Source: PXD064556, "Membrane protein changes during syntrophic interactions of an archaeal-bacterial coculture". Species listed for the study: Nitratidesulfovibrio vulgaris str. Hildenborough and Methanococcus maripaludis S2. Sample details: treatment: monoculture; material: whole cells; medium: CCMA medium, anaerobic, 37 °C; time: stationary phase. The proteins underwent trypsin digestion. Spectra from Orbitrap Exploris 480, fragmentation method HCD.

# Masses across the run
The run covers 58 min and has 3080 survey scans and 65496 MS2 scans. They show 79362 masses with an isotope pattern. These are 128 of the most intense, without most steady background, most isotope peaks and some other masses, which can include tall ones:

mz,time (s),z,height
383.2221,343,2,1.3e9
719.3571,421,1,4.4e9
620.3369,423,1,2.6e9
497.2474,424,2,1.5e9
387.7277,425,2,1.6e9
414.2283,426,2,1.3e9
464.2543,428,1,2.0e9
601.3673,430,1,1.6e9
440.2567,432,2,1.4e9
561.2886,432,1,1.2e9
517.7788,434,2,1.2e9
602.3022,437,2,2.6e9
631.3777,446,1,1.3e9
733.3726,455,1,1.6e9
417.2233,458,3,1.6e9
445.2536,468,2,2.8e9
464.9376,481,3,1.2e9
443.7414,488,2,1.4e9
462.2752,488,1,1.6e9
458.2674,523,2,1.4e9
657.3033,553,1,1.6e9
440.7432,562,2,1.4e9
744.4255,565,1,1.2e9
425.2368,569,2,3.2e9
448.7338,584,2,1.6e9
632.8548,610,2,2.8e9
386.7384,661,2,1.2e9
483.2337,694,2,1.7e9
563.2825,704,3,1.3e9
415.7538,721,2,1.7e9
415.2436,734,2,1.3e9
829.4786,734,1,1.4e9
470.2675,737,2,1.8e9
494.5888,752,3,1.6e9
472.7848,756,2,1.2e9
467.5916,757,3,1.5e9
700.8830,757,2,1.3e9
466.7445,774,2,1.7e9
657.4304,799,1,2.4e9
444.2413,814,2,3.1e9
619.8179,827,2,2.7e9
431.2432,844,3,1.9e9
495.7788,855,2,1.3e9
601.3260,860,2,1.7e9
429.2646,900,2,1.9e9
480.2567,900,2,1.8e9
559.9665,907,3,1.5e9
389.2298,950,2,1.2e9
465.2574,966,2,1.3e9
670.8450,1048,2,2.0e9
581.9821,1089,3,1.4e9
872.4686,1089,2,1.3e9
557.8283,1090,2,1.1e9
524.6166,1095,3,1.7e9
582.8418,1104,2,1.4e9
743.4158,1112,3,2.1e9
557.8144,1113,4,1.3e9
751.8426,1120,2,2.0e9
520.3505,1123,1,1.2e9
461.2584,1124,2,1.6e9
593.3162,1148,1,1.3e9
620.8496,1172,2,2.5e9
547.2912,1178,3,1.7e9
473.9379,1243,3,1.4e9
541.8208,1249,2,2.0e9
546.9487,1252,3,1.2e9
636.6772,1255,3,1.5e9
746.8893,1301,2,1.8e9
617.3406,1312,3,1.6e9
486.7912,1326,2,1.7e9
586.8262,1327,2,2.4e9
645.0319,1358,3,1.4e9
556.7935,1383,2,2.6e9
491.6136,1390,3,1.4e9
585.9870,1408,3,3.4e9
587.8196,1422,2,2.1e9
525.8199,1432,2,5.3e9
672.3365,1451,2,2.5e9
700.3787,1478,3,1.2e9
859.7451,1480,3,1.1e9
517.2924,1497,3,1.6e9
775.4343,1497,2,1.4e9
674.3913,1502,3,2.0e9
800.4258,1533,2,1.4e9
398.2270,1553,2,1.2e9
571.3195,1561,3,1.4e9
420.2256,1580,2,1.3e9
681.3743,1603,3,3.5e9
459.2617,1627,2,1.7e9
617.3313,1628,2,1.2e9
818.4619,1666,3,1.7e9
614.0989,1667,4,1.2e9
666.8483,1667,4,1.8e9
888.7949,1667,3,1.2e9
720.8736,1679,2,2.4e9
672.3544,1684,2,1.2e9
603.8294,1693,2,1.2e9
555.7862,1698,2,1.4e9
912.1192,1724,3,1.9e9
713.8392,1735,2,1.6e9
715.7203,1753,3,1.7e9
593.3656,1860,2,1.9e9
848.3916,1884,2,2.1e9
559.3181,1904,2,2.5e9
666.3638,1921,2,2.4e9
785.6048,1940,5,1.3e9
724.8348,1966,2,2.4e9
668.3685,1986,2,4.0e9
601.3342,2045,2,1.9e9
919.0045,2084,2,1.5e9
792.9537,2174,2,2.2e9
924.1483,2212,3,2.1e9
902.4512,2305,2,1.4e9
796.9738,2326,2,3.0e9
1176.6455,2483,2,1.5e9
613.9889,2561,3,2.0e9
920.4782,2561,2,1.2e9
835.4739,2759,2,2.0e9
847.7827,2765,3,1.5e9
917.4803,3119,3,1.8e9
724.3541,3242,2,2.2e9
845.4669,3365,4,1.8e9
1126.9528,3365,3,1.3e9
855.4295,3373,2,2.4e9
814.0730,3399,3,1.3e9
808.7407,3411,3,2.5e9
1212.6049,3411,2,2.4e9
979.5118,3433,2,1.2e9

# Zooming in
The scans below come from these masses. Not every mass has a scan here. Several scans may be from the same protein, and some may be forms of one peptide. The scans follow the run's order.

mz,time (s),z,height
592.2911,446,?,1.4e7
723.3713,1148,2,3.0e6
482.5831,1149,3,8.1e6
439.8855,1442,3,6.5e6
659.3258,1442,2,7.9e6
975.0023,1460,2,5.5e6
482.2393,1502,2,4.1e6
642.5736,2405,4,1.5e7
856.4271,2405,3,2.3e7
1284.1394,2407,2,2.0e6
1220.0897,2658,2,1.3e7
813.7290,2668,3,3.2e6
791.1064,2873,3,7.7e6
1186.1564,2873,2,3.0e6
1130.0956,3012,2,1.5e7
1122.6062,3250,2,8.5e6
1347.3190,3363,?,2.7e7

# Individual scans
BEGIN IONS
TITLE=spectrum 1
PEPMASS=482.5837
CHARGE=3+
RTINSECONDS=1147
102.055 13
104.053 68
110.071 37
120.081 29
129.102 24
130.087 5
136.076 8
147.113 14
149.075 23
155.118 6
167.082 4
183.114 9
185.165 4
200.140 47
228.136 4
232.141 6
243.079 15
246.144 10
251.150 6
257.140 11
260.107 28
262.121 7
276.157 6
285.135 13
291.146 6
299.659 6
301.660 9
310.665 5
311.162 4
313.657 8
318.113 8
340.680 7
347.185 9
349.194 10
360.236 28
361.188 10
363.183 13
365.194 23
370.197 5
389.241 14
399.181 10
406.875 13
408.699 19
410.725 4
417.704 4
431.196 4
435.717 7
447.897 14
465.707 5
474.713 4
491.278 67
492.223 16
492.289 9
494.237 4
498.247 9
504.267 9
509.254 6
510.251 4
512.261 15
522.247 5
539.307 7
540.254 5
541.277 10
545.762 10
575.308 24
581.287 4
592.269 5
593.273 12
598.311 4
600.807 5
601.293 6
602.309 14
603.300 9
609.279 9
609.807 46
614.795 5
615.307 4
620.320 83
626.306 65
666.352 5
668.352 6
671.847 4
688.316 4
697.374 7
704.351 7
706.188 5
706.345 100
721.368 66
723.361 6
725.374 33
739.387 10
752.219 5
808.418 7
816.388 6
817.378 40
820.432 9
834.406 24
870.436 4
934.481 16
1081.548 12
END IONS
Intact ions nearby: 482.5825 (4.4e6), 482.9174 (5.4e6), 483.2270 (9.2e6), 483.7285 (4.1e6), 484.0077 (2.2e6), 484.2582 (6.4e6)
Proposed sequence: NIHFNVTEMGRK
Confidence in the match: very strong
Protein: Conserved archaeal protein (MMP0141, Q6M0X7)
Assignments: [(147.113, "y1 +K"), (360.236, "y3 +GR"), (491.278, "y4 +M"), (246.144, "y4 2+"), (620.320, "y5 +E"), (310.665, "y5 2+"), (721.368, "y6 +T"), (361.188, "y6 2+"), (820.432, "y7 +V"), (410.725, "y7 2+"), (934.481, "y8 +N"), (1081.548, "y9 +F"), (541.277, "y9 2+"), (609.807, "y10 2+ +H"), (406.875, "y10 3+"), (666.352, "y11 2+ +I"), (228.136, "b2 +NI"), (365.194, "b3 +H"), (512.261, "b4 +F"), (626.306, "b5 +N"), (313.657, "b5 2+"), (725.374, "b6 +V"), (129.102, "y1-H2O"), (130.087, "y1-NH3"), (602.309, "y5-H2O"), (603.300, "y5-NH3"), (301.660, "y5-H2O 2+"), (600.807, "y10-H2O 2+"), (601.293, "y10-NH3 2+"), (347.185, "b3-H2O"), (609.279, "b5-NH3"), (808.418, "b7-H2O"), (200.140, "a2"), (598.311, "a5"), (251.150, "IH internal"), (257.140, "HF-CO internal"), (262.121, "FN internal"), (285.135, "HF internal"), (318.113, "EMG internal"), (399.181, "HFN internal"), (498.247, "HFNV internal"), (102.055, "imm(E)"), (104.053, "imm(M)"), (110.071, "imm(H)"), (120.081, "imm(F)")]

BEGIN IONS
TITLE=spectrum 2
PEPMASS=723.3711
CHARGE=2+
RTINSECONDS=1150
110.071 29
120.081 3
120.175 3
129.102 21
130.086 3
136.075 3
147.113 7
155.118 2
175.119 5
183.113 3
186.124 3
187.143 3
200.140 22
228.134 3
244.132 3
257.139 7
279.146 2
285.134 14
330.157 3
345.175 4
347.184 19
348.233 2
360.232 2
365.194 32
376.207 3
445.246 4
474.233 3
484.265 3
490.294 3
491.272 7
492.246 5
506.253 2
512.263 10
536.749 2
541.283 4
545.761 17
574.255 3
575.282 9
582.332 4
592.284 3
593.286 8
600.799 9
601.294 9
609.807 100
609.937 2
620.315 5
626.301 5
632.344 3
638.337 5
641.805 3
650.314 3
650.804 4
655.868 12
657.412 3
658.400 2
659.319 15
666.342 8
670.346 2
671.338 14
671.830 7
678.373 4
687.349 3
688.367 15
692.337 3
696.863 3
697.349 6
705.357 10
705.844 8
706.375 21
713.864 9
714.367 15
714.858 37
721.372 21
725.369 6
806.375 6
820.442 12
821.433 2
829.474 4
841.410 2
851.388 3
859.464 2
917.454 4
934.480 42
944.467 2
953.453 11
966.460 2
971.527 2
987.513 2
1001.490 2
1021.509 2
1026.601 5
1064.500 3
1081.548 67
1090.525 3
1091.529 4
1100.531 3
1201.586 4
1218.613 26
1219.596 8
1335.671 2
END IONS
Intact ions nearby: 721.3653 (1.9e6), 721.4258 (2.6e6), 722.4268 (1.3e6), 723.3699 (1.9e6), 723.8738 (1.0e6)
The same neutral mass as scan 1, in a different charge state and at about the same time. Recurring here: scan 1's y5, y6, y7, y8, y9, y9 2+, y10 2+ and y11 2+.
Proposed sequence: NIHFNVTEMGRK
Confidence in the match: very strong
Protein: Conserved archaeal protein (MMP0141, Q6M0X7)
Assignments: [(147.113, "y1 +K"), (360.232, "y3 +GR"), (491.272, "y4 +M"), (620.315, "y5 +E"), (721.372, "y6 +T"), (820.442, "y7 +V"), (934.480, "y8 +N"), (1081.548, "y9 +F"), (541.283, "y9 2+"), (1218.613, "y10 +H"), (609.807, "y10 2+"), (666.342, "y11 2+ +I"), (228.134, "b2 +NI"), (365.194, "b3 +H"), (512.263, "b4 +F"), (626.301, "b5 +N"), (725.369, "b6 +V"), (650.314, "b11 2+"), (129.102, "y1-H2O"), (130.086, "y1-NH3"), (917.454, "y8-NH3"), (1064.500, "y9-NH3"), (1201.586, "y10-NH3"), (600.799, "y10-H2O 2+"), (601.294, "y10-NH3 2+"), (347.184, "b3-H2O"), (641.805, "b11-NH3 2+"), (200.140, "a2"), (484.265, "a4"), (714.367, "parent-H2O 2+"), (714.858, "parent-NH3 2+"), (257.139, "HF-CO internal"), (285.134, "HF internal"), (110.071, "imm(H)"), (120.081, "imm(F)")]

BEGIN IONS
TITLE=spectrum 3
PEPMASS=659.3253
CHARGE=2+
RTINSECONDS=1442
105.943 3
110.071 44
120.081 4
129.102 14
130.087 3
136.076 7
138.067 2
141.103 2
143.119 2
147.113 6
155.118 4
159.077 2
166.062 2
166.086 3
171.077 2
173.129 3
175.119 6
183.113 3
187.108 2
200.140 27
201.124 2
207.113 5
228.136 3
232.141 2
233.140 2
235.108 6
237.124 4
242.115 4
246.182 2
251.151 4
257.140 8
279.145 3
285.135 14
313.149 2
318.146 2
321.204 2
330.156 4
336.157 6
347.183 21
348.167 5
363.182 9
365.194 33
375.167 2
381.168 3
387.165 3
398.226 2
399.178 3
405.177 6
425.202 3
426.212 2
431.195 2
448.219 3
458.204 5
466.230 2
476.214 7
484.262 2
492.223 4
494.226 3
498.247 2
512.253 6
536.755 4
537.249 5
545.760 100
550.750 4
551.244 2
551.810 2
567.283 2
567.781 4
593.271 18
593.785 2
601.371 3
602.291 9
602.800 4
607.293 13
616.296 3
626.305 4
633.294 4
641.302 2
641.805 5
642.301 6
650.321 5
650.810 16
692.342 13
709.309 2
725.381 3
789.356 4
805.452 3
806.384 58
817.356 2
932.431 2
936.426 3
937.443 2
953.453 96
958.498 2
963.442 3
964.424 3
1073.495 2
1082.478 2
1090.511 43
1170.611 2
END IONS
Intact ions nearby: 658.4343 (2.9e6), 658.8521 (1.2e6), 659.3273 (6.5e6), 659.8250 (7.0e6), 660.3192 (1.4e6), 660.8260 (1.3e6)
Against scan 2, the neutral mass is about 128.09 Da lighter. Recurring here: that scan's b2, b3, b5 and b6. Moved by the same mass: scan 2's y3 to 232.141 (y2 here), y4 to 363.182 (y3 here), y5 to 492.223 (y4 here), y6 to 593.271 (y5 here), y7 to 692.342 (y6 here).
Proposed sequence: NIHFNVTEMGR
Confidence in the match: very strong
Protein: Conserved archaeal protein (MMP0141, Q6M0X7)
Assignments: [(175.119, "y1 +R"), (232.141, "y2 +G"), (363.182, "y3 +M"), (492.223, "y4 +E"), (593.271, "y5 +T"), (692.342, "y6 +V"), (806.384, "y7 +N"), (953.453, "y8 +F"), (1090.511, "y9 +H"), (545.760, "y9 2+"), (228.136, "b2 +NI"), (365.194, "b3 +H"), (626.305, "b5 +FN"), (725.381, "b6 +V"), (789.356, "y7-NH3"), (936.426, "y8-NH3"), (1073.495, "y9-NH3"), (536.755, "y9-H2O 2+"), (537.249, "y9-NH3 2+"), (593.785, "y10-NH3 2+"), (347.183, "b3-H2O"), (348.167, "b3-NH3"), (200.140, "a2"), (650.321, "parent-H2O 2+"), (650.810, "parent-NH3 2+"), (173.129, "VT-CO internal"), (183.113, "VT-H2O internal"), (201.124, "VT internal"), (251.151, "IH internal"), (257.140, "HF-CO internal"), (285.135, "HF internal"), (399.178, "HFN internal"), (498.247, "HFNV internal"), (110.071, "imm(H)"), (120.081, "imm(F)")]

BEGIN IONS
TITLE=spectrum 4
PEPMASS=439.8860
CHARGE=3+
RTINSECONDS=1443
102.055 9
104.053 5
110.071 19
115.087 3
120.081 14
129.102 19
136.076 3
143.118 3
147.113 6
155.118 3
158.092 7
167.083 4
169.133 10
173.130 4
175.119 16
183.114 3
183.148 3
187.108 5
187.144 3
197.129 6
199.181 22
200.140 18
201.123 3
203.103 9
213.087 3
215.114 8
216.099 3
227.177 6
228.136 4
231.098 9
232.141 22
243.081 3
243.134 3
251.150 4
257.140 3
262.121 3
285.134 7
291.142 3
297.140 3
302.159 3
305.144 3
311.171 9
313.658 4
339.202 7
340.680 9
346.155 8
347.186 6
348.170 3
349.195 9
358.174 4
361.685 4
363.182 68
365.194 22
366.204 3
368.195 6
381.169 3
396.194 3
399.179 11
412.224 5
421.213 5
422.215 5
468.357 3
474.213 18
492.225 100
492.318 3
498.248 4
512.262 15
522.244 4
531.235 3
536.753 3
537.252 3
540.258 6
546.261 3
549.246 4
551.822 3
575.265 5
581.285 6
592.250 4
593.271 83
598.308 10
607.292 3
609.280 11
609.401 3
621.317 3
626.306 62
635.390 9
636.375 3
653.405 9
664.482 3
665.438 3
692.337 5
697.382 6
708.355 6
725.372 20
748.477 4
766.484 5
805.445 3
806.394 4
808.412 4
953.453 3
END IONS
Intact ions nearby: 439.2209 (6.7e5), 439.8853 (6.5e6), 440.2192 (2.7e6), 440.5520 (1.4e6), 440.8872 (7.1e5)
The same neutral mass as scan 3, at another charge and at about the same time. Shared peaks include scan 3's b6, y1, y2, y3, y4, y5, y6 and y8.
Proposed sequence: NIHFNVTEMGR
Confidence in the match: very strong
Protein: Conserved archaeal protein (MMP0141, Q6M0X7)
Assignments: [(175.119, "y1 +R"), (232.141, "y2 +G"), (363.182, "y3 +M"), (492.225, "y4 +E"), (593.271, "y5 +T"), (297.140, "y5 2+"), (692.337, "y6 +V"), (953.453, "y8 +FN"), (228.136, "b2 +NI"), (365.194, "b3 +H"), (512.262, "b4 +F"), (626.306, "b5 +N"), (313.658, "b5 2+"), (725.372, "b6 +V"), (158.092, "y1-NH3"), (215.114, "y2-NH3"), (346.155, "y3-NH3"), (474.213, "y4-H2O"), (575.265, "y5-H2O"), (536.753, "y9-H2O 2+"), (347.186, "b3-H2O"), (348.170, "b3-NH3"), (609.280, "b5-NH3"), (305.144, "b5-NH3 2+"), (808.412, "b7-H2O"), (200.140, "a2"), (598.308, "a5"), (697.382, "a6"), (173.130, "VT-CO internal"), (183.114, "VT-H2O internal"), (201.123, "VT internal"), (203.103, "TE-CO internal"), (213.087, "TE-H2O internal"), (231.098, "TE internal"), (251.150, "IH internal"), (257.140, "HF-CO internal"), (262.121, "FN internal"), (285.134, "HF internal"), (399.179, "HFN internal"), (498.248, "HFNV internal"), (102.055, "imm(E)"), (104.053, "imm(M)"), (110.071, "imm(H)"), (120.081, "imm(F)"), (537.252, "y9-H2O 2+ M+1")]

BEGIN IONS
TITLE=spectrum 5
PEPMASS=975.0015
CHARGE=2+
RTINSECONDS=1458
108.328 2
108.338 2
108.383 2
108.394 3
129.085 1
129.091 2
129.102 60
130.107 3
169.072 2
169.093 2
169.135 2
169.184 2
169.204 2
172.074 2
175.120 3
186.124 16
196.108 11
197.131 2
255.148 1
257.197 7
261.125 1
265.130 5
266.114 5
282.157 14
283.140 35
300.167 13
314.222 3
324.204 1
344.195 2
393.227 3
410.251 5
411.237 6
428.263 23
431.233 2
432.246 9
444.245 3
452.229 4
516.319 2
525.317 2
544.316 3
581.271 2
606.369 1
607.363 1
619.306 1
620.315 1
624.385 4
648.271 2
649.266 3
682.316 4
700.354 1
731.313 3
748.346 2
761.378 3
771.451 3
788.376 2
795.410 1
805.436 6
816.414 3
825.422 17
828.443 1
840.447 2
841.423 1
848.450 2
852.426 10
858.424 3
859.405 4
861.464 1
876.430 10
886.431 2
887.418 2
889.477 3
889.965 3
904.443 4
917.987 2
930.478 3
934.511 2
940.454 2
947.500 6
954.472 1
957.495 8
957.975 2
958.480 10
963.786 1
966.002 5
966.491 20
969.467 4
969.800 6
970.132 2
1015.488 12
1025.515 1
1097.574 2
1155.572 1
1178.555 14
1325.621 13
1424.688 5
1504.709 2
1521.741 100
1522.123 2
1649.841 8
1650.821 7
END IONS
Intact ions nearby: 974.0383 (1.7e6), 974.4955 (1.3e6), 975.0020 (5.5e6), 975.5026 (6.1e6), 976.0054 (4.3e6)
Proposed sequence: NGKKPVFYYGLTENYR
Confidence in the match: very strong
Protein: Conserved archaeal protein (MMP0141, Q6M0X7)
Assignments: [(175.120, "y1 +R"), (452.229, "y3 +NY"), (581.271, "y4 +E"), (682.316, "y5 +T"), (795.410, "y6 +L"), (852.426, "y7 +G"), (1015.488, "y8 +Y"), (1178.555, "y9 +Y"), (1325.621, "y10 +F"), (1424.688, "y11 +V"), (1521.741, "y12 +P"), (761.378, "y12 2+"), (1649.841, "y13 +K"), (825.422, "y13 2+"), (889.477, "y14 2+ +K"), (917.987, "y15 2+ +G"), (172.074, "b2 +NG"), (300.167, "b3 +K"), (428.263, "b4 +K"), (525.317, "b5 +P"), (624.385, "b6 +V"), (771.451, "b7 +F"), (934.511, "b8 +Y"), (1097.574, "b9 +Y"), (1504.709, "y12-NH3"), (816.414, "y13-H2O 2+"), (282.157, "b3-H2O"), (283.140, "b3-NH3"), (410.251, "b4-H2O"), (411.237, "b4-NH3"), (606.369, "b6-H2O"), (607.363, "b6-NH3"), (966.002, "parent-H2O 2+"), (966.491, "parent-NH3 2+"), (169.135, "PV-CO internal"), (186.124, "GK internal"), (197.131, "PV internal"), (257.197, "KK internal"), (314.222, "GKK internal")]

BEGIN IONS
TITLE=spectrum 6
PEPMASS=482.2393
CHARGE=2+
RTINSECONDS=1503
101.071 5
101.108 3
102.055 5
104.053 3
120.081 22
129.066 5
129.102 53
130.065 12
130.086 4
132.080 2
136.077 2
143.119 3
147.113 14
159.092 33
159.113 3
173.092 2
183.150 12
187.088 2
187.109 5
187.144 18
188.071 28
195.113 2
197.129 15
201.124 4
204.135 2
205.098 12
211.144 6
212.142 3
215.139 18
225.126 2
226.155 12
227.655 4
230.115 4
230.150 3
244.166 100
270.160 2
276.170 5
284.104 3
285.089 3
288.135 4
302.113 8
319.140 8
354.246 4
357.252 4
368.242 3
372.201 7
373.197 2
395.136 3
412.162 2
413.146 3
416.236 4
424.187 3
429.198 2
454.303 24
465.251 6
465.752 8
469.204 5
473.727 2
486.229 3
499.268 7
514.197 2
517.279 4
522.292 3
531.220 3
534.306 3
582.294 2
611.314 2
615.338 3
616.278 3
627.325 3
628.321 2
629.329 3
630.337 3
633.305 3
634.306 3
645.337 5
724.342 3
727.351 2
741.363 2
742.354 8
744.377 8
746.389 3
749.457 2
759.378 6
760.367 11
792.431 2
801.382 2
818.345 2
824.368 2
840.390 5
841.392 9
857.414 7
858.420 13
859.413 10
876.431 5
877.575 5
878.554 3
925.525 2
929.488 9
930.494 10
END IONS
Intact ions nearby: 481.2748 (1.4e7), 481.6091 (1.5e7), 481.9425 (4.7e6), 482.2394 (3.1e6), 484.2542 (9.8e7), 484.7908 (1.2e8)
Proposed sequence: KTWTQNW
Confidence in the match: strong
Protein: Conserved archaeal protein (MMP0141, Q6M0X7)
Assignments: [(205.098, "y1 +W"), (319.140, "y2 +N"), (230.150, "b2 +KT"), (517.279, "b4 +WT"), (645.337, "b5 +Q"), (759.378, "b6 +N"), (187.088, "y1-H2O"), (302.113, "y2-NH3"), (531.220, "y4-NH3"), (818.345, "y6-NH3"), (212.142, "b2-H2O"), (499.268, "b4-H2O"), (627.325, "b5-H2O"), (741.363, "b6-H2O"), (742.354, "b6-NH3"), (101.108, "a1"), (473.727, "parent-NH3 2+"), (101.071, "imm(Q)"), (159.092, "imm(W)")]

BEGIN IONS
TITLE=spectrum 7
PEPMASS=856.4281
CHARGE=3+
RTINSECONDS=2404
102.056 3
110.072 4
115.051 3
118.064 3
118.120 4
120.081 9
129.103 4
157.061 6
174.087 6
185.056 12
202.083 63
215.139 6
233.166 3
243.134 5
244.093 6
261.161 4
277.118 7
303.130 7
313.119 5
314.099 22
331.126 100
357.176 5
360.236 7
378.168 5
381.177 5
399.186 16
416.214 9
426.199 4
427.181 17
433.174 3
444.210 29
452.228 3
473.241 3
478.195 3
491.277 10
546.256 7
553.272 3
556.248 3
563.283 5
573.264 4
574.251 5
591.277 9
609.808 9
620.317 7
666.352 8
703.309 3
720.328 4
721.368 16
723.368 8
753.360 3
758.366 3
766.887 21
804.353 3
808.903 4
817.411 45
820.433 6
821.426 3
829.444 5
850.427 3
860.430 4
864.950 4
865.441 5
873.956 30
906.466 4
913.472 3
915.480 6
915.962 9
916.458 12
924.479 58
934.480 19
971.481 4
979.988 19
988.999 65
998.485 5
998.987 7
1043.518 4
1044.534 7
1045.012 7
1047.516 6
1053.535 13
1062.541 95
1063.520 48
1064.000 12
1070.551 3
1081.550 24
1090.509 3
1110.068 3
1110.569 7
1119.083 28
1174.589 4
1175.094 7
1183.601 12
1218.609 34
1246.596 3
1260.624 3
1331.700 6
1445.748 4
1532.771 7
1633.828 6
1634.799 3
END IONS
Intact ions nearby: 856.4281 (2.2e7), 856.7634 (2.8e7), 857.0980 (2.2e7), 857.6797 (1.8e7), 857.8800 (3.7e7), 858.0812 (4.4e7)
Compared with scan 1, the neutral mass is about 1121.53 Da heavier. Recurring here: scan 1's y4, y5, y6, y7, y8, y9, y10 2+ and y11 2+.
Proposed sequence: SNELFETLTSNIHFNVTEMGRK
Confidence in the match: very strong
Protein: Conserved archaeal protein (MMP0141, Q6M0X7)
Assignments: [(360.236, "y3 +GRK"), (491.277, "y4 +M"), (620.317, "y5 +E"), (721.368, "y6 +T"), (820.433, "y7 +V"), (934.480, "y8 +N"), (1081.550, "y9 +F"), (1218.609, "y10 +H"), (609.808, "y10 2+"), (1331.700, "y11 +I"), (666.352, "y11 2+"), (1445.748, "y12 +N"), (723.368, "y12 2+"), (1532.771, "y13 +S"), (766.887, "y13 2+"), (1633.828, "y14 +T"), (873.956, "y15 2+ +L"), (924.479, "y16 2+ +T"), (988.999, "y17 2+ +E"), (1062.541, "y18 2+ +F"), (1119.083, "y19 2+ +L"), (1183.601, "y20 2+ +E"), (202.083, "b2 +SN"), (331.126, "b3 +E"), (444.210, "b4 +L"), (591.277, "b5 +F"), (720.328, "b6 +E"), (817.411, "b14 2+"), (129.103, "y1-H2O"), (758.366, "y13-NH3 2+"), (808.903, "y14-NH3 2+"), (864.950, "y15-H2O 2+"), (865.441, "y15-NH3 2+"), (915.480, "y16-H2O 2+"), (915.962, "y16-NH3 2+"), (979.988, "y17-H2O 2+"), (1053.535, "y18-H2O 2+"), (1110.068, "y19-H2O 2+"), (1110.569, "y19-NH3 2+"), (1174.589, "y20-H2O 2+"), (1175.094, "y20-NH3 2+"), (185.056, "b2-NH3"), (313.119, "b3-H2O"), (314.099, "b3-NH3"), (426.199, "b4-H2O"), (427.181, "b4-NH3"), (573.264, "b5-H2O"), (574.251, "b5-NH3"), (804.353, "b7-NH3"), (174.087, "a2"), (303.130, "a3"), (416.214, "a4"), (563.283, "a5"), (850.427, "parent-H2O 3+"), (215.139, "TL internal"), (233.166, "LF-CO internal"), (243.134, "EL internal"), (244.093, "NE internal"), (261.161, "LF internal"), (277.118, "FE internal"), (357.176, "NEL internal"), (378.168, "FET internal"), (452.228, "SNIH internal"), (102.056, "imm(E)"), (110.072, "imm(H)"), (120.081, "imm(F)"), (916.458, "y16-NH3 2+ M+1")]

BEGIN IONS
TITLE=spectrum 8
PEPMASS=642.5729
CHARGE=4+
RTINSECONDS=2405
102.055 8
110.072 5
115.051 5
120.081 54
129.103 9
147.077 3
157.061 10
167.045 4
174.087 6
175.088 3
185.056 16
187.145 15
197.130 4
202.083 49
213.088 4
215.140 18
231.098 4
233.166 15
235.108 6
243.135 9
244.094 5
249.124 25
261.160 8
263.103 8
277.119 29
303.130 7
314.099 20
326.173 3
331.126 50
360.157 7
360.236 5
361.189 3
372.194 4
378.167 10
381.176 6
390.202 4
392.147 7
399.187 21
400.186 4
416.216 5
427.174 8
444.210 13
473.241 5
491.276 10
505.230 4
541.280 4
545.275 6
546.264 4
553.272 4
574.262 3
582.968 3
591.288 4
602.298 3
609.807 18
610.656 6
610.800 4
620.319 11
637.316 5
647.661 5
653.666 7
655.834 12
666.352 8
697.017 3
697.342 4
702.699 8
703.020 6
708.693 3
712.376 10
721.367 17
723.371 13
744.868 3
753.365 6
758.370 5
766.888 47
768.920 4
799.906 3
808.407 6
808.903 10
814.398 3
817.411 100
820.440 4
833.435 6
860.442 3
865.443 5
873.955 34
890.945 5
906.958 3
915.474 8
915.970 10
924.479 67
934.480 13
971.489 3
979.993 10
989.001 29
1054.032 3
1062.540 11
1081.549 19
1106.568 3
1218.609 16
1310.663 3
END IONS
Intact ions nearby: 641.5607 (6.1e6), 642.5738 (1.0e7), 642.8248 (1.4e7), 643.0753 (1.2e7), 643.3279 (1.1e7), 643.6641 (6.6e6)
Same neutral mass as scan 7, at another charge and at about the same time. Recurring here: that scan's y10 2+, y11 2+, y12 2+, y13 2+, y15 2+, y16 2+, y17 2+ and y18 2+.
Proposed sequence: SNELFETLTSNIHFNVTEMGRK
Confidence in the match: very strong
Protein: Conserved archaeal protein (MMP0141, Q6M0X7)
Assignments: [(360.236, "y3 +GRK"), (491.276, "y4 +M"), (620.319, "y5 +E"), (721.367, "y6 +T"), (361.189, "y6 2+"), (820.440, "y7 +V"), (934.480, "y8 +N"), (1081.549, "y9 +F"), (541.280, "y9 2+"), (1218.609, "y10 +H"), (609.807, "y10 2+"), (666.352, "y11 2+ +I"), (723.371, "y12 2+ +N"), (766.888, "y13 2+ +S"), (545.275, "y14 3+ +T"), (873.955, "y15 2+ +L"), (582.968, "y15 3+"), (924.479, "y16 2+ +T"), (989.001, "y17 2+ +E"), (1062.540, "y18 2+ +F"), (708.693, "y18 3+"), (202.083, "b2 +SN"), (331.126, "b3 +E"), (444.210, "b4 +L"), (129.103, "y1-H2O"), (758.370, "y13-NH3 2+"), (808.903, "y14-NH3 2+"), (865.443, "y15-NH3 2+"), (915.474, "y16-H2O 2+"), (915.970, "y16-NH3 2+"), (979.993, "y17-H2O 2+"), (1054.032, "y18-NH3 2+"), (185.056, "b2-NH3"), (314.099, "b3-NH3"), (174.087, "a2"), (303.130, "a3"), (416.216, "a4"), (187.145, "TL-CO internal"), (197.130, "TL-H2O internal"), (213.088, "ET-H2O internal"), (215.140, "TL internal"), (231.098, "ET internal"), (233.166, "LF-CO internal"), (243.135, "EL internal"), (244.094, "NE internal"), (249.124, "FE-CO internal"), (261.160, "LF internal"), (277.119, "FE internal"), (360.157, "FET-H2O internal"), (372.194, "ELF-H2O internal"), (378.167, "FET internal"), (390.202, "ELF internal"), (102.055, "imm(E)"), (110.072, "imm(H)"), (120.081, "imm(F)")]
Likely also present: FDELIGFDWKTMGLKQ, charge 3, m/z 643.33; its peaks: y1 147.077, b2 263.103, b3 392.147, b4 505.230, y9 1106.568, y11 1310.663

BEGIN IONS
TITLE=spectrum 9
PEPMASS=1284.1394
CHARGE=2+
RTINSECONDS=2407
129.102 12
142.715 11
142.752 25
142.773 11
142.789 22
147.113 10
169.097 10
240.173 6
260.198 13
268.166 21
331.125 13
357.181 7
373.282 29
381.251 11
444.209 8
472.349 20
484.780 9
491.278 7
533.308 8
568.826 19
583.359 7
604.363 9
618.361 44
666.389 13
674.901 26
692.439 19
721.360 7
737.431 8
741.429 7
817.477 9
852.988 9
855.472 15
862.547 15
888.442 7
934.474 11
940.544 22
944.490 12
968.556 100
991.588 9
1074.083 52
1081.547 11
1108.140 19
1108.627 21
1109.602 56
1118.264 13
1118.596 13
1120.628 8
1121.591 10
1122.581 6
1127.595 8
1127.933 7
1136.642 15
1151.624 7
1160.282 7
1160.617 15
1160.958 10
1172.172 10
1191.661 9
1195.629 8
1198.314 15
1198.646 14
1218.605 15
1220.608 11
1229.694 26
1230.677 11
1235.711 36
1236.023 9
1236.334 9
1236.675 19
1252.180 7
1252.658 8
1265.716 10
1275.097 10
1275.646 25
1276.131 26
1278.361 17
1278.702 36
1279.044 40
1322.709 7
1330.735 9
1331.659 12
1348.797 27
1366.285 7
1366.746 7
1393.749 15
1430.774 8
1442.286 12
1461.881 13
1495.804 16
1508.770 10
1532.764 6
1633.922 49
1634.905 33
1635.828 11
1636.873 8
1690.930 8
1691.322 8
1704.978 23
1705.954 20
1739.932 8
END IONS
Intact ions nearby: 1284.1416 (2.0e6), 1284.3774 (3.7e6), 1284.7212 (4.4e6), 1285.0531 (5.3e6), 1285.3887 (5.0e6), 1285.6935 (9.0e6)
Same neutral mass as scan 8, in a different charge state and at about the same time. Recurring here: scan 8's b3, b4, y4, y6, y8, y9 and y10.
Proposed sequence: SNELFETLTSNIHFNVTEMGRK
Confidence in the match: strong
Protein: Conserved archaeal protein (MMP0141, Q6M0X7)
Assignments: [(147.113, "y1 +K"), (491.278, "y4 +MGR"), (721.360, "y6 +TE"), (934.474, "y8 +NV"), (1081.547, "y9 +F"), (1218.605, "y10 +H"), (1532.764, "y13 +SNI"), (331.125, "b3 +SNE"), (444.209, "b4 +L"), (129.102, "y1-H2O"), (1331.659, "b12-H2O")]
Likely also present: AREILSAGGIPAVIIGDAPGIKDKDAMAEEGLGYVLIK, charge 3, m/z 1284.38; its peaks: y2 260.198, y3 373.282, y4 472.349, b5 583.359, y6 692.439, b7 741.429, b9 855.472, b10 968.556, y9 991.588, y10 1120.628, b12 1136.642, y11 1191.661, b13 1235.711, y12 1322.709, b14 1348.797, b15 1461.881, y14 1508.770, b17 1633.922

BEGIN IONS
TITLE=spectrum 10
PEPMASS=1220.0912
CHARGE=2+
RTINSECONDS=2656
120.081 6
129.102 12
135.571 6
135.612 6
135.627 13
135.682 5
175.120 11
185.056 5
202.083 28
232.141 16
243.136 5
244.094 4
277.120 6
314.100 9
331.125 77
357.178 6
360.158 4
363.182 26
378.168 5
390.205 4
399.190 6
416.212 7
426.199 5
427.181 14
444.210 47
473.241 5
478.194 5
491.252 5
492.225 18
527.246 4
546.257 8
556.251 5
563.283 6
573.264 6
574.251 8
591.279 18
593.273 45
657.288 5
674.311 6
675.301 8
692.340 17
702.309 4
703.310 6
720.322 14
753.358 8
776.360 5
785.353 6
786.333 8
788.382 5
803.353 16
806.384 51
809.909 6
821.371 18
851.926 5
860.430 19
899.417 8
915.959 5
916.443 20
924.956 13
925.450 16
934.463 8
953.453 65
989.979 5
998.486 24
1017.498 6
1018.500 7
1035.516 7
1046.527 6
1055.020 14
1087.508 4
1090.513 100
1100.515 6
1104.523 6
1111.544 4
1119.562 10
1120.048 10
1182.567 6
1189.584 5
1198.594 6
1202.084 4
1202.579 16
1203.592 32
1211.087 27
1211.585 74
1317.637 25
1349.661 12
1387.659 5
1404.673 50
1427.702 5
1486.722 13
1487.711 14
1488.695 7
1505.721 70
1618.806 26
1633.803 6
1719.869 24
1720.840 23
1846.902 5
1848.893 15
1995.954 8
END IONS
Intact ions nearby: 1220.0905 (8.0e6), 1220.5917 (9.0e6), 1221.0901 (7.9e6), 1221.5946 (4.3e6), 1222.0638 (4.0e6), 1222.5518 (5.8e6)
Against scan 7, the neutral mass is about 128.09 Da lighter. Recurring here: scan 7's b2, b3, b4, b5 and b6. Moved by the same mass: that scan's y3 to 232.141 (y2 here), y4 to 363.182 (y3 here), y5 to 492.225 (y4 here), y6 to 593.273 (y5 here), y7 to 692.340 (y6 here).
Proposed sequence: SNELFETLTSNIHFNVTEMGR
Confidence in the match: very strong
Protein: Conserved archaeal protein (MMP0141, Q6M0X7)
Assignments: [(175.120, "y1 +R"), (232.141, "y2 +G"), (363.182, "y3 +M"), (492.225, "y4 +E"), (593.273, "y5 +T"), (692.340, "y6 +V"), (806.384, "y7 +N"), (953.453, "y8 +F"), (1090.513, "y9 +H"), (1203.592, "y10 +I"), (1317.637, "y11 +N"), (1404.673, "y12 +S"), (1505.721, "y13 +T"), (753.358, "y13 2+"), (1618.806, "y14 +L"), (809.909, "y14 2+"), (860.430, "y15 2+ +T"), (1848.893, "y16 +E"), (924.956, "y16 2+"), (1995.954, "y17 +F"), (998.486, "y17 2+"), (1055.020, "y18 2+ +L"), (202.083, "b2 +SN"), (331.125, "b3 +E"), (444.210, "b4 +L"), (591.279, "b5 +F"), (720.322, "b6 +E"), (821.371, "b7 +T"), (934.463, "b8 +L"), (1349.661, "b12"), (1486.722, "b13 +H"), (1633.803, "b14 +F"), (1846.902, "b16 +NV"), (1104.523, "b19 2+ +TEM"), (788.382, "y7-H2O"), (1487.711, "y13-H2O"), (1488.695, "y13-NH3"), (989.979, "y17-NH3 2+"), (185.056, "b2-NH3"), (314.100, "b3-NH3"), (426.199, "b4-H2O"), (427.181, "b4-NH3"), (573.264, "b5-H2O"), (574.251, "b5-NH3"), (702.309, "b6-H2O"), (803.353, "b7-H2O"), (916.443, "b8-H2O"), (1017.498, "b9-H2O"), (416.212, "a4"), (563.283, "a5"), (1211.087, "parent-H2O 2+"), (243.136, "EL internal"), (244.094, "NE internal"), (277.120, "FE internal"), (357.178, "NEL internal"), (360.158, "FET-H2O internal"), (378.168, "FET internal"), (390.205, "ELF internal"), (491.252, "LFET internal"), (120.081, "imm(F)"), (925.450, "y16 2+ M+1"), (1018.500, "b9-H2O M+1"), (1211.585, "parent-H2O 2+ M+1")]

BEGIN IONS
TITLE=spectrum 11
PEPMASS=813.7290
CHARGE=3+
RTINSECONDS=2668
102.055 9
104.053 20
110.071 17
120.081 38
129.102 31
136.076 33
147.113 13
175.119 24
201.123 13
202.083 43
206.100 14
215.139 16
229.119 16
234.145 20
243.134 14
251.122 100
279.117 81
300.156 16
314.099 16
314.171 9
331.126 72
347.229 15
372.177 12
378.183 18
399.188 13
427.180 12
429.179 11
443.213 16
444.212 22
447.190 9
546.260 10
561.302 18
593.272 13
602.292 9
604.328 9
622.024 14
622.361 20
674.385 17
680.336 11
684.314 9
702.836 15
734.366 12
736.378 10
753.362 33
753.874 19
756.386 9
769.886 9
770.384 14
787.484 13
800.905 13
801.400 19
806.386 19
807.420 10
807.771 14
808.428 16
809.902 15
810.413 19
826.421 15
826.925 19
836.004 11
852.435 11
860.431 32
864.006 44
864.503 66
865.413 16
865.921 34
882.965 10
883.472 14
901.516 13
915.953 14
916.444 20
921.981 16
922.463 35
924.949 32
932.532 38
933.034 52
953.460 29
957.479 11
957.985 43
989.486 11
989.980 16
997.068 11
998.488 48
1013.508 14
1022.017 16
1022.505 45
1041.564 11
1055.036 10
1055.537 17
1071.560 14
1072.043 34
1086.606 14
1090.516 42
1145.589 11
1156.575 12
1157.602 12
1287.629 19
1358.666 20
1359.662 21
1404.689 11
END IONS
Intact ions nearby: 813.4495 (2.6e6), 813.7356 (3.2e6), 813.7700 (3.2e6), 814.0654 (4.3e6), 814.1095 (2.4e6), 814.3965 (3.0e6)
The same neutral mass as scan 10, at another charge and at about the same time. The peaks in common include that scan's y9, y12, y13 2+, y14 2+, y15 2+, y16 2+, y17 2+ and y18 2+.
Proposed sequence: SNELFETLTSNIHFNVTEMGR
Confidence in the match: very strong
Protein: Conserved archaeal protein (MMP0141, Q6M0X7)
Assignments: [(175.119, "y1 +R"), (593.272, "y5"), (806.386, "y7 +NV"), (953.460, "y8 +F"), (1090.516, "y9 +H"), (602.292, "y10 2+ +I"), (1404.689, "y12 +SN"), (702.836, "y12 2+"), (753.362, "y13 2+ +T"), (809.902, "y14 2+ +L"), (860.431, "y15 2+ +T"), (924.949, "y16 2+ +E"), (998.488, "y17 2+ +F"), (1055.036, "y18 2+ +L"), (202.083, "b2 +SN"), (331.126, "b3 +E"), (444.212, "b4 +L"), (800.905, "y14-H2O 2+"), (801.400, "y14-NH3 2+"), (915.953, "y16-H2O 2+"), (989.486, "y17-H2O 2+"), (989.980, "y17-NH3 2+"), (314.099, "b3-NH3"), (427.180, "b4-NH3"), (916.444, "b8-H2O"), (865.413, "b15-H2O 2+"), (102.055, "imm(E)"), (104.053, "imm(M)"), (110.071, "imm(H)"), (120.081, "imm(F)"), (1055.537, "y18 2+ M+1")]

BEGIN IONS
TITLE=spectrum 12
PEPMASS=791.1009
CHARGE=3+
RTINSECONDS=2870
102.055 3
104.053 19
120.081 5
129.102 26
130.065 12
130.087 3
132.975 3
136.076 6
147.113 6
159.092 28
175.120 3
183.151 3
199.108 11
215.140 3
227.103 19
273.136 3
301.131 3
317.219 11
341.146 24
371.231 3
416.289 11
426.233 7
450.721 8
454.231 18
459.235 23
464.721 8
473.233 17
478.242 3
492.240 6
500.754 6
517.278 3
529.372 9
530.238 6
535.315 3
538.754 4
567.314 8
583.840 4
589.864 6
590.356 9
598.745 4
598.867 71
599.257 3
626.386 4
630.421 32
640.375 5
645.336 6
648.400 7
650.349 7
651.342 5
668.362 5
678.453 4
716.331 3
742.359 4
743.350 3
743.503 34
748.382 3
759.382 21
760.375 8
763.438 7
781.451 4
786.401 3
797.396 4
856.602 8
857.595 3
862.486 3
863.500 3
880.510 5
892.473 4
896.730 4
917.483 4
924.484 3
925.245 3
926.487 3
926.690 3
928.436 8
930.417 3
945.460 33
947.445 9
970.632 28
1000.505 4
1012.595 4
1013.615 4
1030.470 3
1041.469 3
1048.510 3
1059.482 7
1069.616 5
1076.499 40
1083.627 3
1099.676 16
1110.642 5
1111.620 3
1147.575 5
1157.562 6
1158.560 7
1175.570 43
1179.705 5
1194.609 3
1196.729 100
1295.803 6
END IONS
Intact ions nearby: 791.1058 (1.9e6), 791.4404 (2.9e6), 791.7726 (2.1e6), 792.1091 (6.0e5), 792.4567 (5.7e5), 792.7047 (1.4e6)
Against scan 6, this peptide measures about 1407.82 Da heavier. The peaks in common include that scan's b4, b5 and b6.
Proposed sequence: KTWTQNWMVPENLITIVGLK
Confidence in the match: very strong
Protein: Conserved archaeal protein (MMP0141, Q6M0X7)
Assignments: [(147.113, "y1 +K"), (317.219, "y3 +GL"), (416.289, "y4 +V"), (529.372, "y5 +I"), (630.421, "y6 +T"), (743.503, "y7 +I"), (970.632, "y9 +NL"), (1099.676, "y10 +E"), (1196.729, "y11 +P"), (598.867, "y11 2+"), (1295.803, "y12 +V"), (648.400, "y12 2+"), (517.278, "b4"), (645.336, "b5 +Q"), (759.382, "b6 +N"), (945.460, "b7 +W"), (473.233, "b7 2+"), (1076.499, "b8 +M"), (538.754, "b8 2+"), (1175.570, "b9 +V"), (129.102, "y1-H2O"), (130.087, "y1-NH3"), (1179.705, "y11-NH3"), (589.864, "y11-H2O 2+"), (590.356, "y11-NH3 2+"), (742.359, "b6-NH3"), (928.436, "b7-NH3"), (464.721, "b7-NH3 2+"), (1059.482, "b8-NH3"), (530.238, "b8-NH3 2+"), (1157.562, "b9-H2O"), (1048.510, "a8"), (1147.575, "a9"), (199.108, "PE-CO internal"), (215.140, "IT internal"), (227.103, "PE internal"), (273.136, "NW-CO internal"), (301.131, "NW internal"), (341.146, "PEN internal"), (371.231, "TIVG internal"), (454.231, "PENL internal"), (567.314, "PENLI internal"), (668.362, "PENLIT internal"), (102.055, "imm(E)"), (104.053, "imm(M)"), (159.092, "imm(W)"), (1158.560, "b9-H2O M+1")]

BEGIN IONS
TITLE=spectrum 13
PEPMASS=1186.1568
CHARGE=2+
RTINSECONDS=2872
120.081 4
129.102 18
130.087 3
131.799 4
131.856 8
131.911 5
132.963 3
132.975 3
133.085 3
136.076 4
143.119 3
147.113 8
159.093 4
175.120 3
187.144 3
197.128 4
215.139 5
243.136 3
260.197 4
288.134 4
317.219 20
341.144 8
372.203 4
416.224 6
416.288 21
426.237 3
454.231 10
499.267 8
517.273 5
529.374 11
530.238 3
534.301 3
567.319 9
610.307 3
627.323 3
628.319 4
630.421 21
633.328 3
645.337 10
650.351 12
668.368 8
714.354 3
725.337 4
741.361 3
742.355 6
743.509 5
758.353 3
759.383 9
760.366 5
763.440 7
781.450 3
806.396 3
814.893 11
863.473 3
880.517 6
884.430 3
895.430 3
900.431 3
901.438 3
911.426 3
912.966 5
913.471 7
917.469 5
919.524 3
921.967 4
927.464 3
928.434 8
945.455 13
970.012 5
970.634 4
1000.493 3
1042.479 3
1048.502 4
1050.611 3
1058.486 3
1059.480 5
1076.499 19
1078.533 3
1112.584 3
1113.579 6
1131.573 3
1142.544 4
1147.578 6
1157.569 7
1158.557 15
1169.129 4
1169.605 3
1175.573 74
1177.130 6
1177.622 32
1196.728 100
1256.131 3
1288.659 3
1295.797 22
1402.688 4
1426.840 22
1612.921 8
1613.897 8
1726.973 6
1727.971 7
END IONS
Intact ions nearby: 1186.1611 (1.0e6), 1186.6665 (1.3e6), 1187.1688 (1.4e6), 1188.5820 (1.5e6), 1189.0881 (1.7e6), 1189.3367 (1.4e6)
The same neutral mass as scan 12, at another charge and at about the same time. Shared peaks include that scan's y3, y4, y5, y6, y7, y9, y11 and y12.
Proposed sequence: KTWTQNWMVPENLITIVGLK
Confidence in the match: very strong
Protein: Conserved archaeal protein (MMP0141, Q6M0X7)
Assignments: [(147.113, "y1 +K"), (260.197, "y2 +L"), (317.219, "y3 +G"), (416.288, "y4 +V"), (529.374, "y5 +I"), (630.421, "y6 +T"), (743.509, "y7 +I"), (970.634, "y9 +NL"), (1196.728, "y11 +PE"), (1295.797, "y12 +V"), (1426.840, "y13 +M"), (1612.921, "y14 +W"), (1726.973, "y15 +N"), (517.273, "b4"), (645.337, "b5 +Q"), (759.383, "b6 +N"), (945.455, "b7 +W"), (1076.499, "b8 +M"), (1175.573, "b9 +V"), (758.353, "b12 2+ +PEN"), (814.893, "b13 2+ +L"), (921.967, "b15 2+ +IT"), (129.102, "y1-H2O"), (130.087, "y1-NH3"), (1113.579, "y19-NH3 2+"), (499.267, "b4-H2O"), (627.323, "b5-H2O"), (628.319, "b5-NH3"), (741.361, "b6-H2O"), (742.355, "b6-NH3"), (928.434, "b7-NH3"), (1058.486, "b8-H2O"), (1059.480, "b8-NH3"), (1157.569, "b9-H2O"), (1158.557, "b9-NH3"), (806.396, "b13-NH3 2+"), (912.966, "b15-H2O 2+"), (917.469, "a7"), (1048.502, "a8"), (1147.578, "a9"), (1177.130, "parent-H2O 2+"), (1177.622, "parent-NH3 2+"), (187.144, "IT-CO internal"), (197.128, "VP internal"), (215.139, "IT internal"), (288.134, "TW internal"), (341.144, "PEN internal"), (454.231, "PENL internal"), (530.238, "WTQN internal"), (567.319, "PENLI internal"), (668.368, "PENLIT internal"), (159.093, "imm(W)"), (913.471, "b15-H2O 2+ M+1"), (1727.971, "y15 M+1")]

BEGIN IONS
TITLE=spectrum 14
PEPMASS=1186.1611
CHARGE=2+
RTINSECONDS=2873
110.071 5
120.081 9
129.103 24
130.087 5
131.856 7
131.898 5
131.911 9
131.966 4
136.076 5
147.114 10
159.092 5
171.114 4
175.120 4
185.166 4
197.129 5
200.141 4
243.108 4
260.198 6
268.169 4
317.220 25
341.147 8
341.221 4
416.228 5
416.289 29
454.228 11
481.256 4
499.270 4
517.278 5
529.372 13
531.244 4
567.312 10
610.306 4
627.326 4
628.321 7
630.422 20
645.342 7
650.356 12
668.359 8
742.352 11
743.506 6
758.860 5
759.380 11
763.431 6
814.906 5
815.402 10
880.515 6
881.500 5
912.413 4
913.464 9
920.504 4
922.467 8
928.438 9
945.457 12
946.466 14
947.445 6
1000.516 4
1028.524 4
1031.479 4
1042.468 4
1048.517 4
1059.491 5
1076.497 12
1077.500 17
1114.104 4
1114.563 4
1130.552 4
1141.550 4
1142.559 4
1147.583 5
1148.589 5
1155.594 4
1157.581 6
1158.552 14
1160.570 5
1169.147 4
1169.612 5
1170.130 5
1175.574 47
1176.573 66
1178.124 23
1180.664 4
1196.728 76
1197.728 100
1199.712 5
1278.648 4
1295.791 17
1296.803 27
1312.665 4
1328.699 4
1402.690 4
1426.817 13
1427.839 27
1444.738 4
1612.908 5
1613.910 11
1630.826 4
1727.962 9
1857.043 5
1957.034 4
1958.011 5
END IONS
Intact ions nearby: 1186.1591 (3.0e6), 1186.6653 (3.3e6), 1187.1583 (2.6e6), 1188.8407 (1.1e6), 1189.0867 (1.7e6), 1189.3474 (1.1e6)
Same precursor as scan 13 and at about the same time. The peaks in common include that scan's y4, y5, y6, y7, y11, y12, y13 and y14.
Proposed sequence: KTWTQNWMVPENLITIVGLK
Confidence in the match: strong
Protein: Conserved archaeal protein (MMP0141, Q6M0X7)
Assignments: [(147.114, "y1 +K"), (260.198, "y2 +L"), (317.220, "y3 +G"), (416.289, "y4 +V"), (529.372, "y5 +I"), (630.422, "y6 +T"), (743.506, "y7 +I"), (1196.728, "y11"), (1295.791, "y12 +V"), (1426.817, "y13 +M"), (1612.908, "y14 +W"), (416.228, "b3 +KTW"), (517.278, "b4 +T"), (645.342, "b5 +Q"), (759.380, "b6 +N"), (945.457, "b7 +W"), (1076.497, "b8 +M"), (1175.574, "b9 +V"), (814.906, "b13 2+"), (129.103, "y1-H2O"), (130.087, "y1-NH3"), (499.270, "b4-H2O"), (627.326, "b5-H2O"), (628.321, "b5-NH3"), (742.352, "b6-NH3"), (928.438, "b7-NH3"), (1059.491, "b8-NH3"), (1158.552, "b9-NH3"), (913.464, "b15-NH3 2+"), (341.147, "PEN internal"), (341.221, "NLI internal"), (454.228, "PENL internal"), (567.312, "PENLI internal"), (668.359, "PENLIT internal"), (159.092, "imm(W)"), (815.402, "b13 2+ M+1"), (946.466, "b7 M+1"), (1176.573, "b9 M+1"), (1197.728, "y11 M+1"), (1296.803, "y12 M+1"), (1613.910, "y14 M+1")]

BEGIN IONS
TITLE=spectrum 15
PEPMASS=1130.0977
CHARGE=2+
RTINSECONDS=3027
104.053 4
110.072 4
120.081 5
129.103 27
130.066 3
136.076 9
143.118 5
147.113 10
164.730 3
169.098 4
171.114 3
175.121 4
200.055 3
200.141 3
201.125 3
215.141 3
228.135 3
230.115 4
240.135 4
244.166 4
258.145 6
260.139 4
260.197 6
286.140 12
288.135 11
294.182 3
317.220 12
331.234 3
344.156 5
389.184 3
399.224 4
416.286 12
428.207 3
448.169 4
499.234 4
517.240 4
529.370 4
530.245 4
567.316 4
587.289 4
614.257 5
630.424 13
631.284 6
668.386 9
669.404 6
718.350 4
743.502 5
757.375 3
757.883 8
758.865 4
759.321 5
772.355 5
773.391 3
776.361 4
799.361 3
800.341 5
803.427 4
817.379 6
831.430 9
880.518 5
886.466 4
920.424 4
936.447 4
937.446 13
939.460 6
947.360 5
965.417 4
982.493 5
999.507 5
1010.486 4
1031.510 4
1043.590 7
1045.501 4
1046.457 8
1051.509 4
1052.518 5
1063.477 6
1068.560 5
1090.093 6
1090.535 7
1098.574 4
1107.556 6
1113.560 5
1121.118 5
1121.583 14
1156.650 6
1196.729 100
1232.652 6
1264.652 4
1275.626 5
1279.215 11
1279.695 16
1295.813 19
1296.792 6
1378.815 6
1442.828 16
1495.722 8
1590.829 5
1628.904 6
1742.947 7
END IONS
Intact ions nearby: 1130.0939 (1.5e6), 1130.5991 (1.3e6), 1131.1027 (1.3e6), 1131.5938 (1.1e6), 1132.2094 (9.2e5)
Relative to scan 12, this peptide measures about 112.10 Da lighter. Recurring here: that scan's y1, y3, y4, y5, y6, y7, y11 and y12. Moved by the same mass: that scan's b9 to 1063.477 (b8 here).
Proposed sequence: TWTQNWM(ox)VPENLITIVGLK
Confidence in the match: very strong
Protein: Conserved archaeal protein (MMP0141, Q6M0X7)
Assignments: [(147.113, "y1 +K"), (260.197, "y2 +L"), (317.220, "y3 +G"), (416.286, "y4 +V"), (529.370, "y5 +I"), (630.424, "y6 +T"), (743.502, "y7 +I"), (1196.729, "y11"), (1295.813, "y12 +V"), (1442.828, "y13 +M(ox)"), (1628.904, "y14 +W"), (1742.947, "y15 +N"), (288.135, "b2 +TW"), (389.184, "b3 +T"), (517.240, "b4 +Q"), (631.284, "b5 +N"), (1063.477, "b8 +WM(ox)V"), (129.103, "y1-H2O"), (499.234, "b4-H2O"), (614.257, "b5-NH3"), (799.361, "b6-H2O"), (800.341, "b6-NH3"), (947.360, "b7-NH3"), (1046.457, "b8-NH3"), (260.139, "a2"), (1121.583, "parent-NH3 2+"), (143.118, "GL-CO internal"), (171.114, "GL internal"), (200.141, "NL-CO internal"), (215.141, "IT internal"), (228.135, "NL internal"), (230.115, "TQ internal"), (344.156, "TQN internal"), (448.169, "NWM(ox) internal"), (530.245, "WM(ox)VP internal"), (567.316, "PENLI internal"), (104.053, "imm(M)")]

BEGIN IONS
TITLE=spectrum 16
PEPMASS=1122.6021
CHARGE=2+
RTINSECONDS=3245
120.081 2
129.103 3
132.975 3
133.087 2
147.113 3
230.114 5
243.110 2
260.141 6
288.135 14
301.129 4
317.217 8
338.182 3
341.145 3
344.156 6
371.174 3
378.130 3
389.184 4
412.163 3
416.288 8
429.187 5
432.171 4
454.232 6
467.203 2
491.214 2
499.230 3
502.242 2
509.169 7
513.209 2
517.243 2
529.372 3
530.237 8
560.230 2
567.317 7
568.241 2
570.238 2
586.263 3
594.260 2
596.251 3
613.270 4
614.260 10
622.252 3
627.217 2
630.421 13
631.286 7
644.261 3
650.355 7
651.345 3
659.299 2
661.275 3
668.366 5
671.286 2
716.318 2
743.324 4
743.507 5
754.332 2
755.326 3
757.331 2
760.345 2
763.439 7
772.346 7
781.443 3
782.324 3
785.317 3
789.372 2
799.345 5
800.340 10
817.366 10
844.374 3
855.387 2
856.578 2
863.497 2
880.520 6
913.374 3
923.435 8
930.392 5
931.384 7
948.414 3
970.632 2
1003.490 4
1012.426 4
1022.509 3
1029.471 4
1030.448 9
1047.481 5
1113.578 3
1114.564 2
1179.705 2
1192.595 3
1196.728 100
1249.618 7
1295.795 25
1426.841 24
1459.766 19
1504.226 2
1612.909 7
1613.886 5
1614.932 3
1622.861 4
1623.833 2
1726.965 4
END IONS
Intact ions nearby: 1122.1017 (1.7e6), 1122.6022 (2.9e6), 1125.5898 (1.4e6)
Proposed sequence: TWTQNWMVPENLITIVGLK isolated at M+1
Confidence in the match: very strong
Protein: Conserved archaeal protein (MMP0141, Q6M0X7)
Assignments: [(147.113, "y1 +K"), (317.217, "y3 +GL"), (416.288, "y4 +V"), (529.372, "y5 +I"), (630.421, "y6 +T"), (743.507, "y7 +I"), (970.632, "y9 +NL"), (1196.728, "y11 +PE"), (1295.795, "y12 +V"), (1426.841, "y13 +M"), (1612.909, "y14 +W"), (1726.965, "y15 +N"), (288.135, "b2 +TW"), (389.184, "b3 +T"), (517.243, "b4 +Q"), (631.286, "b5 +N"), (817.366, "b6 +W"), (948.414, "b7 +M"), (1047.481, "b8 +V"), (129.103, "y1-H2O"), (1179.705, "y11-NH3"), (371.174, "b3-H2O"), (499.230, "b4-H2O"), (613.270, "b5-H2O"), (614.260, "b5-NH3"), (800.340, "b6-NH3"), (930.392, "b7-H2O"), (931.384, "b7-NH3"), (1029.471, "b8-H2O"), (1030.448, "b8-NH3"), (260.141, "a2"), (789.372, "a6"), (1113.578, "parent-NH3 2+"), (230.114, "TQ internal"), (243.110, "QN internal"), (301.129, "NW internal"), (341.145, "PEN internal"), (344.156, "TQN internal"), (429.187, "QNW internal"), (432.171, "NWM internal"), (454.232, "PENL internal"), (530.237, "WTQN internal"), (560.230, "QNWM internal"), (567.317, "PENLI internal"), (668.366, "PENLIT internal")]

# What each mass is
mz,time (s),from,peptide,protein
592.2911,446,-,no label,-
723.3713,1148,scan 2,NIHFNVTEMGRK,Conserved archaeal protein (Q6M0X7)
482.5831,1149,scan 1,NIHFNVTEMGRK,Conserved archaeal protein (Q6M0X7)
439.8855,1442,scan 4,NIHFNVTEMGR,Conserved archaeal protein (Q6M0X7)
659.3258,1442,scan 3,NIHFNVTEMGR,Conserved archaeal protein (Q6M0X7)
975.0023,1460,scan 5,NGKKPVFYYGLTENYR,Conserved archaeal protein (Q6M0X7)
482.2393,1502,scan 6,KTWTQNW,Conserved archaeal protein (Q6M0X7)
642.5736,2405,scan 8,SNELFETLTSNIHFNVTEMGRK,Conserved archaeal protein (Q6M0X7)
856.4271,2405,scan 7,SNELFETLTSNIHFNVTEMGRK,Conserved archaeal protein (Q6M0X7)
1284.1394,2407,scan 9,SNELFETLTSNIHFNVTEMGRK,Conserved archaeal protein (Q6M0X7)
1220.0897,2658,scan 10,SNELFETLTSNIHFNVTEMGR,Conserved archaeal protein (Q6M0X7)
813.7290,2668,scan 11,SNELFETLTSNIHFNVTEMGR,Conserved archaeal protein (Q6M0X7)
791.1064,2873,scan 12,KTWTQNWMVPENLITIVGLK,Conserved archaeal protein (Q6M0X7)
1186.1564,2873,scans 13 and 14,KTWTQNWMVPENLITIVGLK,Conserved archaeal protein (Q6M0X7)
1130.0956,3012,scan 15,TWTQNWM(ox)VPENLITIVGLK,Conserved archaeal protein (Q6M0X7)
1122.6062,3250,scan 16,TWTQNWMVPENLITIVGLK isolated at M+1,Conserved archaeal protein (Q6M0X7)
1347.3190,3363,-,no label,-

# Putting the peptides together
- Scans 1, 2, 3, 4, 5, 6, 7, 8, 9, 10, 11, 12, 13, 14, 15 and 16: 8 peptides of Conserved archaeal protein (MMP0141, Q6M0X7). These scans cover residues 2-58 of its 290 residues.